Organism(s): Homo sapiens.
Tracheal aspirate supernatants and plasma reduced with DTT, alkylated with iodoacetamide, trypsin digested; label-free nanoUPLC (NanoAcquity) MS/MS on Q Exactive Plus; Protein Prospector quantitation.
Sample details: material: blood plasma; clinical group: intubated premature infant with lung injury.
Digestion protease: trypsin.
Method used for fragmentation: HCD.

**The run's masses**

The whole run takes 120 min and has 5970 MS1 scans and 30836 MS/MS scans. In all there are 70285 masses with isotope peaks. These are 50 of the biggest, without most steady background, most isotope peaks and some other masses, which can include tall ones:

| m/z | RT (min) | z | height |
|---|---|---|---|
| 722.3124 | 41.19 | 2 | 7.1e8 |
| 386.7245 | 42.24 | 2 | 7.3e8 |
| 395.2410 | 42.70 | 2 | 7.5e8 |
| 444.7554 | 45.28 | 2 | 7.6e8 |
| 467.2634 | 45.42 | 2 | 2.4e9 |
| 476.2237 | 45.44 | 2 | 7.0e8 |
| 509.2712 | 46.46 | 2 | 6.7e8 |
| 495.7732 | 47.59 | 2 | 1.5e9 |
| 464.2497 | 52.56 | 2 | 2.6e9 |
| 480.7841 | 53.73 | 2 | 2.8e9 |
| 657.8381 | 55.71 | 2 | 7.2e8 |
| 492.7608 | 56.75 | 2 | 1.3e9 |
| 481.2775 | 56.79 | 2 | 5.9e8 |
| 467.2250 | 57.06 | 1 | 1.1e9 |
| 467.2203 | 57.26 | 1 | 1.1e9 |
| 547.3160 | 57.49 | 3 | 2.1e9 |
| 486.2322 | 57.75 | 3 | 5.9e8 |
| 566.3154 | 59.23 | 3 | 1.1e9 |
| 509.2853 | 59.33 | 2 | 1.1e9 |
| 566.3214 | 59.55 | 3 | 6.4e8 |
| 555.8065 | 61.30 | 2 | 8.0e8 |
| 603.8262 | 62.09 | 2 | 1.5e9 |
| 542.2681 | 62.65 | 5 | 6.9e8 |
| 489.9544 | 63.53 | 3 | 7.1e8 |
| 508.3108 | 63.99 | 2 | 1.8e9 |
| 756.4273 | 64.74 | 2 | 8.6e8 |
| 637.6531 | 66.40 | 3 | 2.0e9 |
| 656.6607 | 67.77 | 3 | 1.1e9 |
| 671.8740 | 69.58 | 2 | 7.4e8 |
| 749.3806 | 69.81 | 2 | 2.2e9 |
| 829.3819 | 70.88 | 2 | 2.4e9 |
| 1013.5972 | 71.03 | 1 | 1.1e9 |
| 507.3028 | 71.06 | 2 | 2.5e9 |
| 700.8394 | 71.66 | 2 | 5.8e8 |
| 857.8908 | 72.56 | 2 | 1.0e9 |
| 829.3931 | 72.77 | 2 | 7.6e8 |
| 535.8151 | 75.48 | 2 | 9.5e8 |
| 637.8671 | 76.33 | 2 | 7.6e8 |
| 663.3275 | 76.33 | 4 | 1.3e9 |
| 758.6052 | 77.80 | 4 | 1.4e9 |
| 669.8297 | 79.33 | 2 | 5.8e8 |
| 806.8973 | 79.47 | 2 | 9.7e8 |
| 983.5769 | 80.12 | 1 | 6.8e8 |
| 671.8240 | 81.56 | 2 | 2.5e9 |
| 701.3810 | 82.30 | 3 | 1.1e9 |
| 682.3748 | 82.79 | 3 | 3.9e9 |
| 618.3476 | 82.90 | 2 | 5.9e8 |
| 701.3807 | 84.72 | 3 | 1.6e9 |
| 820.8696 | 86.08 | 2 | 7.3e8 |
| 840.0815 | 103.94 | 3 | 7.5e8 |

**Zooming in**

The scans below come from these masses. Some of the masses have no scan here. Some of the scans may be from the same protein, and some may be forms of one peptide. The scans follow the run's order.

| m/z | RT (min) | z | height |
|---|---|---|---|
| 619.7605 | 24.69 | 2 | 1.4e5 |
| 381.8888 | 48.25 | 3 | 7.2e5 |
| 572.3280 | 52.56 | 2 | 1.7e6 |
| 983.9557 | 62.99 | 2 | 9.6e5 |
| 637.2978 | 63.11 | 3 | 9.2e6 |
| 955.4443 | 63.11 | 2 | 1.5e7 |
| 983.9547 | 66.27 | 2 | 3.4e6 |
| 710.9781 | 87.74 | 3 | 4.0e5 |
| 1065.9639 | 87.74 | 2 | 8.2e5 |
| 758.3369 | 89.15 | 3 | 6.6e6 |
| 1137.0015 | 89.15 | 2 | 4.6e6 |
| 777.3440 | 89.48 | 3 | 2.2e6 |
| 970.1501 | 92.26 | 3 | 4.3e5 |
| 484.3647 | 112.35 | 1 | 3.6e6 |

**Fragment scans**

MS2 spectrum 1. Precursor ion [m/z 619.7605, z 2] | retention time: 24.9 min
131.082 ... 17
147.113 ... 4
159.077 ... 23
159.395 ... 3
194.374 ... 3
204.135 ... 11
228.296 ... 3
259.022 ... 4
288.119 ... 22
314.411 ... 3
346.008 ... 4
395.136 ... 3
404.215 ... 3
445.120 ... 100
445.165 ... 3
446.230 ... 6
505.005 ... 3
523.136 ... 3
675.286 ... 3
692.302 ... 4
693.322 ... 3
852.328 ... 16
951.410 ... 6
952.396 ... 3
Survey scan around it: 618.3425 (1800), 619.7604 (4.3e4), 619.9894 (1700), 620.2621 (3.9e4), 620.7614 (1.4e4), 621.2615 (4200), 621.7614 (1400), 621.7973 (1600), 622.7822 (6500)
What each peak is: y1 +K (147.113); y2 +G (204.135); y4 +AE (404.215); y6 +QC[Carbamidomethyl] (692.302); y7 +C[Carbamidomethyl] (852.328); y8 +V (951.410); b2 +SA (159.077); b3 +E (288.119); b6 +VC[Carbamidomethyl]Q (675.286); a2 (131.082)
Call: SAEVC[Carbamidomethyl]QC[Carbamidomethyl]AEGK
How sure: almost certain
Protein: Complement C4-B (C4B, P0C0L5) (or a close relative)

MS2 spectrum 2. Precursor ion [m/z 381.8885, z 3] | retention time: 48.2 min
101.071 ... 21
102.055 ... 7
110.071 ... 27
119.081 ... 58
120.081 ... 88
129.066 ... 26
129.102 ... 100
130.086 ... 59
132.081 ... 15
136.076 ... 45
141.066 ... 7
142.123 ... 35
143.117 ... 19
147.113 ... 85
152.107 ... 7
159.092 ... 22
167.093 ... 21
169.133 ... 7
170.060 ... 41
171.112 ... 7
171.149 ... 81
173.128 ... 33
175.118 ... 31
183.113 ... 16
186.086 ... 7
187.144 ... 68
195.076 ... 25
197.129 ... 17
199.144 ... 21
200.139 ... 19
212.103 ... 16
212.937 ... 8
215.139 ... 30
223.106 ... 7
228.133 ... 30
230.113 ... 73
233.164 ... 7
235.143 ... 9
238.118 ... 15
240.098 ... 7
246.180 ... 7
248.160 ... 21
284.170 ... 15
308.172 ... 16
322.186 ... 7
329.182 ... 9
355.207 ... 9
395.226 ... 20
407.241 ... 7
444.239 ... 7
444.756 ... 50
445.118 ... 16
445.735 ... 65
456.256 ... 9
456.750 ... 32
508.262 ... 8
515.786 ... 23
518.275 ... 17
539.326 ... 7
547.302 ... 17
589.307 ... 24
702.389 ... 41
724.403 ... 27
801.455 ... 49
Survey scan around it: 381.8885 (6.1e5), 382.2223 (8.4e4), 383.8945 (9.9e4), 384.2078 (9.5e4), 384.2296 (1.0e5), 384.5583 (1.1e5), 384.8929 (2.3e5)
What each peak is: y1 +K (147.113); y2 +T (248.160); y3 +F (395.226); y4 +H[Carbamidomethyl] (589.307); y5 +L (702.389); y6 +V (801.455); y8(2+) +TQ (515.786); b2 +IT (215.139); y1-H2O (129.102); y1-NH3 (130.086); y7-H2O(2+) (456.256); y7-NH3(2+) (456.750); b2-H2O (197.129); a2 (187.144); internal TQV (329.182); internal VLH[Carbamidomethyl] (407.241); imm Q (101.071); imm H (110.071); imm F (120.081)
Call: ITQVLH[Carbamidomethyl]FTK
How sure: highly likely
Protein: Complement C4-B (C4B, P0C0L5) (or a close relative)

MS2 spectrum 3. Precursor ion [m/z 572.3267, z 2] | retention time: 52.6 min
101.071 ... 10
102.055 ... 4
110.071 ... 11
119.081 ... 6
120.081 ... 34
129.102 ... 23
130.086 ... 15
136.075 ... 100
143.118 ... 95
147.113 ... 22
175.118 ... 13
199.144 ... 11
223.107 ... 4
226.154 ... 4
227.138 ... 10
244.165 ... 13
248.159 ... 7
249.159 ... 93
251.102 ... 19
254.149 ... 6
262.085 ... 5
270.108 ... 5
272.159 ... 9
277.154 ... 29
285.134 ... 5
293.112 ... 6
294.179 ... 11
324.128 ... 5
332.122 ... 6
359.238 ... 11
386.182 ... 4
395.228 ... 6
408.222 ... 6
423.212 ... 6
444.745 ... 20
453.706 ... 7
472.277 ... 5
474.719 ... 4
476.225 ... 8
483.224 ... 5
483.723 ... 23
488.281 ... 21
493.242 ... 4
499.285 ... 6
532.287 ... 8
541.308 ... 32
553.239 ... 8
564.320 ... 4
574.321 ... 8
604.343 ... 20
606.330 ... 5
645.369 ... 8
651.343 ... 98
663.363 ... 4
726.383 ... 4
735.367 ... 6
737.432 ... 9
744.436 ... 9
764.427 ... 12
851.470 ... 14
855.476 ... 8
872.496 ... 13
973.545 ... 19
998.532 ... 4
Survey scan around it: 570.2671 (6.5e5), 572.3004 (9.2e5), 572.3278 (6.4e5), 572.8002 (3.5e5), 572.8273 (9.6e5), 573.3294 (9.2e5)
Same neutral mass as scan 2, at another charge, but 4 min later. A modification may sit on another residue here, which would move the fragments between the two sites. Recurring here: scan 2's y1, y2 and y3.
What each peak is: y1 +K (147.113); y2 +T (248.159); y3 +F (395.228); y4 +H (532.287); y5 +L (645.369); y6 +V (744.436); y7 +Q (872.496); y8 +T (973.545); b2 +[Carbamidomethyl]-IT (272.159); b4 +QV (499.285); y1-H2O (129.102); y1-NH3 (130.086); y7-NH3 (855.476); b2-H2O (254.149); a1 (143.118); a2 (244.165); internal HFT (386.182); imm Q (101.071); imm H (110.071); imm F (120.081)
Call: [Carbamidomethyl]-ITQVLHFTK
How sure: highly likely
Protein: Complement C4-B (C4B, P0C0L5) (or a close relative)

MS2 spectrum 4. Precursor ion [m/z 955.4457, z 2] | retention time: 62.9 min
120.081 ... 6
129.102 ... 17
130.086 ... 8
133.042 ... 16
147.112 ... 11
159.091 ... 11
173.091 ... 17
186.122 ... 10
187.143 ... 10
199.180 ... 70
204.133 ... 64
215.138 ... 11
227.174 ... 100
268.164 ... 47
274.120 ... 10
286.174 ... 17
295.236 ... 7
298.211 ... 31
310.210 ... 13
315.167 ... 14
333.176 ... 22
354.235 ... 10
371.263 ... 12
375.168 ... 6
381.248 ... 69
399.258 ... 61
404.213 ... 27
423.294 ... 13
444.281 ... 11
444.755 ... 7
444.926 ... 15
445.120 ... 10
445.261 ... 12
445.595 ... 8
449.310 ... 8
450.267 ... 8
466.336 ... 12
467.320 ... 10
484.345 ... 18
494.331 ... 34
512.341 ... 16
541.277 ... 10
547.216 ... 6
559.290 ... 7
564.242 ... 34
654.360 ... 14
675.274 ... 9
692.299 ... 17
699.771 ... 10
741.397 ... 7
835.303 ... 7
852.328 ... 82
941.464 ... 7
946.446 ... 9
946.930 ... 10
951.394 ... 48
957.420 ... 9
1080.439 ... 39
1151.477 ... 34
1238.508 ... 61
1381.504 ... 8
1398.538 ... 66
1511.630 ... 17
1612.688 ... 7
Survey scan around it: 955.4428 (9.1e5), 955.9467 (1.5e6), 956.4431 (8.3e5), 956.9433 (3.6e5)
Compared with scan 1, this peptide measures about 671.37 Da heavier. Recurring here: scan 1's y1, y2, y4, y6, y7 and y8.
What each peak is: y1 +K (147.112); y2 +G (204.133); y3 +E (333.176); y4 +A (404.213); y5 +C[Carbamidomethyl] (564.242); y6 +Q (692.299); y7 +C[Carbamidomethyl] (852.328); y8 +V (951.394); y9 +E (1080.439); y10 +A (1151.477); y11 +S (1238.508); y12 +C[Carbamidomethyl] (1398.538); y12(2+) (699.771); y13 +L (1511.630); b2 +LL (227.174); b3 +A (298.211); b4 +T (399.258); b5 +L (512.341); y1-H2O (129.102); y1-NH3 (130.086); y2-H2O (186.122); y3-H2O (315.167); y5-NH3 (547.216); y6-NH3 (675.274); y7-NH3 (835.303); y12-NH3 (1381.504); b4-H2O (381.248); b5-H2O (494.331); b6-H2O (654.360); b7-H2O (741.397); b9-H2O (941.464); a2 (199.180); a4 (371.263); a5 (484.345); parent-NH3(2+) (946.930); internal AT (173.091); internal TL-CO (187.143); internal TL (215.138); internal LAT-H2O (268.164); internal LC[Carbamidomethyl] (274.120); internal LAT (286.174); internal TLC[Carbamidomethyl] (375.168); imm C(cam) (133.042)
Call: LLATLC[Carbamidomethyl]SAEVC[Carbamidomethyl]QC[Carbamidomethyl]AEGK
How sure: almost certain
Protein: Complement C4-B (C4B, P0C0L5) (or a close relative)

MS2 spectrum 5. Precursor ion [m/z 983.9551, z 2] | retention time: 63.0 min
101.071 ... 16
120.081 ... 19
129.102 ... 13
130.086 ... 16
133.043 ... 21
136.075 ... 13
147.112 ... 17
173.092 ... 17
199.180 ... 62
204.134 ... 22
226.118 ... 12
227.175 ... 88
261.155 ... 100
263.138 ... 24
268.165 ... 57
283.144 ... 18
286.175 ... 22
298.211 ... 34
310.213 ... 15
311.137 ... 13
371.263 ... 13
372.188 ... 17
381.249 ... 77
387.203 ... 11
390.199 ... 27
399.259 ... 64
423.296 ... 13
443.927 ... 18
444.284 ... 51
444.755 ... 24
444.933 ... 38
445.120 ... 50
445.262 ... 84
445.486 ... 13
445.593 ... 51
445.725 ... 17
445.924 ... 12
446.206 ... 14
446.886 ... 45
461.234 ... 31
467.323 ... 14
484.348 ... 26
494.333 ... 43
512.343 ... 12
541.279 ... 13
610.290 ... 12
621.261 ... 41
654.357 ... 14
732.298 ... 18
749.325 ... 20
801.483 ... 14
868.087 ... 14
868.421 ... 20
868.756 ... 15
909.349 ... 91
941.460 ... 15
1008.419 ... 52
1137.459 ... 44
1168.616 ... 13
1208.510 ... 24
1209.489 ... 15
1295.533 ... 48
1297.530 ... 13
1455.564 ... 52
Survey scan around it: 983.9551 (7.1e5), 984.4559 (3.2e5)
Against scan 4, this peptide measures about 57.02 Da heavier. Shared peaks include that scan's b2, b3, b4, b5, y1 and y2. Shifted by that mass: that scan's y3 to 390.199, y4 to 461.234, y5 to 621.261, y6 to 749.325, y7 to 909.349.
What each peak is: y1 +K (147.112); y2 +G (204.134); y3 +E[Carbamidomethyl] (390.199); y4 +A (461.234); y5 +C[Carbamidomethyl] (621.261); y6 +Q (749.325); y7 +C[Carbamidomethyl] (909.349); y8 +V (1008.419); y9 +E (1137.459); y10 +A (1208.510); y11 +S (1295.533); y12 +C[Carbamidomethyl] (1455.564); b2 +LL (227.175); b3 +A (298.211); b4 +T (399.259); b5 +L (512.343); y1-H2O (129.102); y1-NH3 (130.086); y3-H2O (372.188); y6-NH3 (732.298); b4-H2O (381.249); b5-H2O (494.333); b6-H2O (654.357); a2 (199.180); a4 (371.263); a5 (484.348); internal AT (173.092); internal LAT-H2O (268.165); internal LAT (286.175); internal ATLC[Carbamidomethyl] (446.206); imm Q (101.071); imm C(cam) (133.043)
Call: LLATLC[Carbamidomethyl]SAEVC[Carbamidomethyl]QC[Carbamidomethyl]AE[Carbamidomethyl]GK
How sure: more likely than not
Protein: Complement C4-B (C4B, P0C0L5) (or a close relative), if the peptide is right

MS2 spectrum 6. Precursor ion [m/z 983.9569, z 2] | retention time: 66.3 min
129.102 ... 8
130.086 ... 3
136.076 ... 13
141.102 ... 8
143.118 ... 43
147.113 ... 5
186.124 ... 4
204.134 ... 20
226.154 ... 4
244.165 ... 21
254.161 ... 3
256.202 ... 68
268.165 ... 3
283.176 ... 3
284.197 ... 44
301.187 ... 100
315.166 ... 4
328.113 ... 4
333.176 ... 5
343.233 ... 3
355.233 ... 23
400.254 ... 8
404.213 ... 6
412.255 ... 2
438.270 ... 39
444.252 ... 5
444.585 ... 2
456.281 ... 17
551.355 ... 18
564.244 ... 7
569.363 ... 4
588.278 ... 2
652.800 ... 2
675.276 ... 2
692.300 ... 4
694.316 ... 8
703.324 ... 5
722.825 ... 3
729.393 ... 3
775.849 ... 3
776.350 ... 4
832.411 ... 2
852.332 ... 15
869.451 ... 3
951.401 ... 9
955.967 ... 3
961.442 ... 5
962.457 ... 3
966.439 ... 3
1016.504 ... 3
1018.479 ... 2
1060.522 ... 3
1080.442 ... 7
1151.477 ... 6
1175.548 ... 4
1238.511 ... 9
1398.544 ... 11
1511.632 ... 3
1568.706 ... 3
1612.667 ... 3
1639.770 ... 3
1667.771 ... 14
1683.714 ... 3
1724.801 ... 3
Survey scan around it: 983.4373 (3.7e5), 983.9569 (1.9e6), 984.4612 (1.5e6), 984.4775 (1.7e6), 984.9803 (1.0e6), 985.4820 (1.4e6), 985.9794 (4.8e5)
Relative to scan 4, this peptide measures about 57.02 Da heavier. Recurring here: that scan's y6, y7, y8, y9, y10, y11, y12 and y13. Moved by the same mass: that scan's b2 to 284.197, b3 to 355.233, b4 to 456.281, b5 to 569.363.
What each peak is: y1 +K (147.113); y2 +G (204.134); y3 +E (333.176); y4 +A (404.213); y5 +C[Carbamidomethyl] (564.244); y6 +Q (692.300); y7 +C[Carbamidomethyl] (852.332); y8 +V (951.401); y9 +E (1080.442); y10 +A (1151.477); y11 +S (1238.511); y12 +C[Carbamidomethyl] (1398.544); y13 +L (1511.632); y14 +T (1612.667); y15 +A (1683.714); b2 +[Carbamidomethyl]-LL (284.197); b3 +A (355.233); b4 +T (456.281); b5 +L (569.363); b6 +C[Carbamidomethyl] (729.393); b9 +SAE (1016.504); y1-H2O (129.102); y1-NH3 (130.086); y2-H2O (186.124); y3-H2O (315.166); y6-NH3 (675.276); b4-H2O (438.270); b5-H2O (551.355); b8-H2O (869.451); a1 (143.118); a2 (256.202)
Call: [Carbamidomethyl]-LLATLC[Carbamidomethyl]SAEVC[Carbamidomethyl]QC[Carbamidomethyl]AEGK
How sure: more likely than not
Protein: Complement C4-B (C4B, P0C0L5) (or a close relative), if the peptide is right

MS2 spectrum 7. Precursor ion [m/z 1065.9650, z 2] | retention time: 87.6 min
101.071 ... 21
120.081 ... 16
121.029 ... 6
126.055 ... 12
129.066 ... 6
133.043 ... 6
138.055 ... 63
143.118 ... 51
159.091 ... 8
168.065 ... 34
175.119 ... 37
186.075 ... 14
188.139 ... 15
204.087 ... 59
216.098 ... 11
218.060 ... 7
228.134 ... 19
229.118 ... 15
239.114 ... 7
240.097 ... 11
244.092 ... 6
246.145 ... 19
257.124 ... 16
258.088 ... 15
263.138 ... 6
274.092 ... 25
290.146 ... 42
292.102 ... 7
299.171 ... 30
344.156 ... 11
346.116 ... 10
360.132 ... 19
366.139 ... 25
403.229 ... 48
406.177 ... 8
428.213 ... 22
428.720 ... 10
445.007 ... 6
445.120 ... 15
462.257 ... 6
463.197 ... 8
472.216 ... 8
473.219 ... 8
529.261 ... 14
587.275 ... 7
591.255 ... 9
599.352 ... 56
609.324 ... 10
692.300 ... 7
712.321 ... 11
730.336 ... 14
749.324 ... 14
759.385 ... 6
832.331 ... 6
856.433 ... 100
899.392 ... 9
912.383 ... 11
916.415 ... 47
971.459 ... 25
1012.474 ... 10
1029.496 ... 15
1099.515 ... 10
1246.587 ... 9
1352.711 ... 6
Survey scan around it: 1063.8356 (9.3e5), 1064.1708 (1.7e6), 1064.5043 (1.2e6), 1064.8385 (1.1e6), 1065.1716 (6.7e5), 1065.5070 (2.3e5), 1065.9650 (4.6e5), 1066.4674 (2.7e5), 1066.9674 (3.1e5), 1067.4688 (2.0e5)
What each peak is: y2 +QV (246.145); y3 +C[Carbamidomethyl] (406.177); y4 +G (463.197); y5 +Q (591.255); y6 +T (692.300); y7 +G (749.324); y8 +Y (912.383); b3 +C[Carbamidomethyl]AQ (360.132); b4 +L (473.219); y2-H2O (228.134); y2-NH3 (229.118); b7-NH3 (832.331); a1 (133.043); imm Q (101.071); imm F (120.081)
Call: C[Carbamidomethyl]AQLNDFLQEYGTQGC[Carbamidomethyl]QV
How sure: highly likely
Protein: Complement C4-B (C4B, P0C0L5) (or a close relative)

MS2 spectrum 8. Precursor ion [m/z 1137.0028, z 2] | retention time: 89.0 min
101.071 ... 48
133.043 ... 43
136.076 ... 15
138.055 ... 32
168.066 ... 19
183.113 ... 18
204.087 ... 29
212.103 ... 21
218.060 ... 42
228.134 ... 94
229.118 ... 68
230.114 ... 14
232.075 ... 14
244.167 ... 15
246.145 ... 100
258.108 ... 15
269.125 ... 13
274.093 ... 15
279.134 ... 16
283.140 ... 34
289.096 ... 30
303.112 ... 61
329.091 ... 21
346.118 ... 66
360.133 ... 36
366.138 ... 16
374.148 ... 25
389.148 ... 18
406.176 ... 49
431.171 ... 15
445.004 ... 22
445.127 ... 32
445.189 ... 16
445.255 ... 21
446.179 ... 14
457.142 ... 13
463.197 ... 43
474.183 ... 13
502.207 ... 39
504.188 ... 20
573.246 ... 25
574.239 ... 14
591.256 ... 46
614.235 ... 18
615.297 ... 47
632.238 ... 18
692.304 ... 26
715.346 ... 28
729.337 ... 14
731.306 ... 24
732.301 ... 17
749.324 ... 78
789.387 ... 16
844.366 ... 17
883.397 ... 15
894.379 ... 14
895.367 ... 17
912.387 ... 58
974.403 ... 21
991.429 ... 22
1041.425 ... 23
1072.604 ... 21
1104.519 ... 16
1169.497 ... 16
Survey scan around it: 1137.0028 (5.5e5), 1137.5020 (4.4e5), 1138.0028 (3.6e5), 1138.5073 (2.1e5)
Against scan 7, the neutral mass is about 142.08 Da heavier. Shared peaks include that scan's y2, y3, y4, y5, y6, y7 and y8. Moved by the same mass: scan 7's b3 to 502.207 (b5 here), b4 to 615.297 (b6 here).
What each peak is: y2 +QV (246.145); y3 +C[Carbamidomethyl] (406.176); y4 +G (463.197); y5 +Q (591.256); y6 +T (692.304); y7 +G (749.324); y8 +Y (912.387); y9 +E (1041.425); y10 +Q (1169.497); b3 +AAC[Carbamidomethyl] (303.112); b4 +A (374.148); b5 +Q (502.207); b6 +L (615.297); b7 +N (729.337); b8 +D (844.366); b9 +F (991.429); b10 +L (1104.519); y2-H2O (228.134); y2-NH3 (229.118); y3-NH3 (389.148); y4-H2O (445.189); y7-H2O (731.306); y7-NH3 (732.301); y8-H2O (894.379); y8-NH3 (895.367); b9-NH3 (974.403); internal TQ-H2O (212.103); internal GC[Carbamidomethyl] (218.060); internal TQ (230.114); internal AC[Carbamidomethyl] (232.075); internal QE (258.108); internal C[Carbamidomethyl]Q (289.096); internal QGC[Carbamidomethyl] (346.118); internal C[Carbamidomethyl]AQ (360.133); internal AC[Carbamidomethyl]AQ (431.171); imm Q (101.071); imm C(cam) (133.043); imm Y (136.076)
Call: AAC[Carbamidomethyl]AQLNDFLQEYGTQGC[Carbamidomethyl]QV
How sure: almost certain
Protein: Complement C4-B (C4B, P0C0L5) (or a close relative)

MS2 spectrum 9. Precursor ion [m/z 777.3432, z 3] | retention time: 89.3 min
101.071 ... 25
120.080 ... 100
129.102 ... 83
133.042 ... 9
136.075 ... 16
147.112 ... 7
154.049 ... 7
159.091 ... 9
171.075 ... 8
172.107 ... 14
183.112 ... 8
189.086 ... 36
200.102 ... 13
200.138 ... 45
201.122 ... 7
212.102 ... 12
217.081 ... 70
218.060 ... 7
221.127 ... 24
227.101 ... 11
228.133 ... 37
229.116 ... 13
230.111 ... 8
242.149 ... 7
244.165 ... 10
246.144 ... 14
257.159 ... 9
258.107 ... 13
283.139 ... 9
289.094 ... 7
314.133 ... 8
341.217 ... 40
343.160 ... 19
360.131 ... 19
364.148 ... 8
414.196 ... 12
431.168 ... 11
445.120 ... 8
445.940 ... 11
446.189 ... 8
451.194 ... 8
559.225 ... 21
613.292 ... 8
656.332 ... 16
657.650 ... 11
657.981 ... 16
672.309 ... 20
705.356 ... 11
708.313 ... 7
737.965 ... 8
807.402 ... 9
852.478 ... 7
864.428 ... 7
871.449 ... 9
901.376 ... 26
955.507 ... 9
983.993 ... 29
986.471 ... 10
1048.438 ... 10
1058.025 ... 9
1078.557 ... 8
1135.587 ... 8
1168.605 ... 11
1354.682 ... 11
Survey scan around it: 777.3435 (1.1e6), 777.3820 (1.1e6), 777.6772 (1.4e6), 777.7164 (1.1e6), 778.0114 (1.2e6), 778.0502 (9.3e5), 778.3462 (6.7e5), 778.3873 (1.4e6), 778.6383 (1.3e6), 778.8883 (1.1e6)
What each peak is: y2 +QV (246.144); b2 +[Carbamidomethyl]-AA (200.102); b3 +C[Carbamidomethyl] (360.131); b4 +A (431.168); b5 +Q (559.225); b6 +L (672.309); b8 +ND (901.376); b9 +F (1048.438); y2-H2O (228.133); y2-NH3 (229.116); a1 (101.071); a2 (172.107); internal LND (343.160); imm F (120.080); imm C(cam) (133.042); imm Y (136.075)
Call: [Carbamidomethyl]-AAC[Carbamidomethyl]AQLNDFLQEYGTQGC[Carbamidomethyl]QV
How sure: about even
Protein: Complement C4-B (C4B, P0C0L5) (or a close relative), if the peptide is right

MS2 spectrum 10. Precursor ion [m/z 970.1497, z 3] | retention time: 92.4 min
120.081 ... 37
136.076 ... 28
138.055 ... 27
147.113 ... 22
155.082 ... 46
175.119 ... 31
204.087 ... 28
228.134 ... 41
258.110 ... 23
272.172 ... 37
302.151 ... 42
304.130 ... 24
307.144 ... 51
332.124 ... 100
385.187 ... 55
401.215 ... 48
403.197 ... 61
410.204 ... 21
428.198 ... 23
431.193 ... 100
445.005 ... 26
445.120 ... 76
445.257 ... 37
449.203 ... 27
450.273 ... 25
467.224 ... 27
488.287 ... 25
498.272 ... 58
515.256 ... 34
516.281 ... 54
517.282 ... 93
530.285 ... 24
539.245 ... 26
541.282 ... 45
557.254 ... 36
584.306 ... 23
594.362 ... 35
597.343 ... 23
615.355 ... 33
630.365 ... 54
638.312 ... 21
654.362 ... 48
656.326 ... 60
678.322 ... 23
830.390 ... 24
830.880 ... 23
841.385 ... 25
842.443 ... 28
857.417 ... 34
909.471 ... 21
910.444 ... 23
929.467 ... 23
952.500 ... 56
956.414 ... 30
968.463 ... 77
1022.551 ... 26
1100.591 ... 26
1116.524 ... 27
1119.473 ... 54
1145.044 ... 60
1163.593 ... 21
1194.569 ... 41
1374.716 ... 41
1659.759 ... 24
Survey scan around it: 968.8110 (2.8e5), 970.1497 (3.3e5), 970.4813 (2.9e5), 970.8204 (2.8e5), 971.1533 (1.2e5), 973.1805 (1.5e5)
What each peak is: y1 +R (175.119); y3 +PE (401.215); y4 +N (515.256); y5 +Y (678.322); y6 +Y (841.385); y7 +D (956.414); y8 +Y (1119.473); y14 (1659.759); y14(2+) (830.390); b5 (557.254); b6 +V (656.326); b9 +PVG (909.471); b10 +L (1022.551); b4-H2O (410.204); b5-H2O (539.245); b6-H2O (638.312); internal PVGLVQ (594.362); imm Y (136.076)
Call: EAVQEVPVGLVQPASATLYDYYNPER
How sure: highly likely
Protein: Complement C4-B (C4B, P0C0L5) (or a close relative)

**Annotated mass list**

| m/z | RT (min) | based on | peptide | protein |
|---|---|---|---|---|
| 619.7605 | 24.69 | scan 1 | SAEVC[Carbamidomethyl]QC[Carbamidomethyl]AEGK | C4B (or a close relative) |
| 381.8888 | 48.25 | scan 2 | ITQVLH[Carbamidomethyl]FTK | C4B (or a close relative) |
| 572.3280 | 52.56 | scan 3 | [Carbamidomethyl]-ITQVLHFTK | C4B (or a close relative) |
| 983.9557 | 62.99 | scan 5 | LLATLC[Carbamidomethyl]SAEVC[Carbamidomethyl]QC[Carbamidomethyl]AE[Carbamidomethyl]GK (uncertain) | C4B (or a close relative), if the peptide is right |
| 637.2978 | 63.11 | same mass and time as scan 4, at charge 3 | LLATLC[Carbamidomethyl]SAEVC[Carbamidomethyl]QC[Carbamidomethyl]AEGK | C4B (or a close relative) |
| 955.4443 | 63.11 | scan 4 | LLATLC[Carbamidomethyl]SAEVC[Carbamidomethyl]QC[Carbamidomethyl]AEGK | C4B (or a close relative) |
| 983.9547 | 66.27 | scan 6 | [Carbamidomethyl]-LLATLC[Carbamidomethyl]SAEVC[Carbamidomethyl]QC[Carbamidomethyl]AEGK (uncertain) | C4B (or a close relative), if the peptide is right |
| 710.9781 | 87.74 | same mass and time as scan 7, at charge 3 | C[Carbamidomethyl]AQLNDFLQEYGTQGC[Carbamidomethyl]QV | C4B (or a close relative) |
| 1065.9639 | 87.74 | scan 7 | C[Carbamidomethyl]AQLNDFLQEYGTQGC[Carbamidomethyl]QV | C4B (or a close relative) |
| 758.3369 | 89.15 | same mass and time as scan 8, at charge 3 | AAC[Carbamidomethyl]AQLNDFLQEYGTQGC[Carbamidomethyl]QV | C4B (or a close relative) |
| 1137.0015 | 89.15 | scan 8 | AAC[Carbamidomethyl]AQLNDFLQEYGTQGC[Carbamidomethyl]QV | C4B (or a close relative) |
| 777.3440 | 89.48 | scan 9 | [Carbamidomethyl]-AAC[Carbamidomethyl]AQLNDFLQEYGTQGC[Carbamidomethyl]QV (only a guess) | C4B (or a close relative), if the peptide is right |
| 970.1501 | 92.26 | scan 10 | EAVQEVPVGLVQPASATLYDYYNPER | C4B (or a close relative) |
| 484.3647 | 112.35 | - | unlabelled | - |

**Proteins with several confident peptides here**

- Scans 1, 2, 3, 4, 7, 8 and 10: 6 peptides of Complement C4-B (C4B, P0C0L5). These scans cover residues 1539-1564, 1578-1594, 1647-1655 and 1725-1744 of its 1744 residues. Each could also come from a close relative. Scans 5, 6 and 9 may belong here too.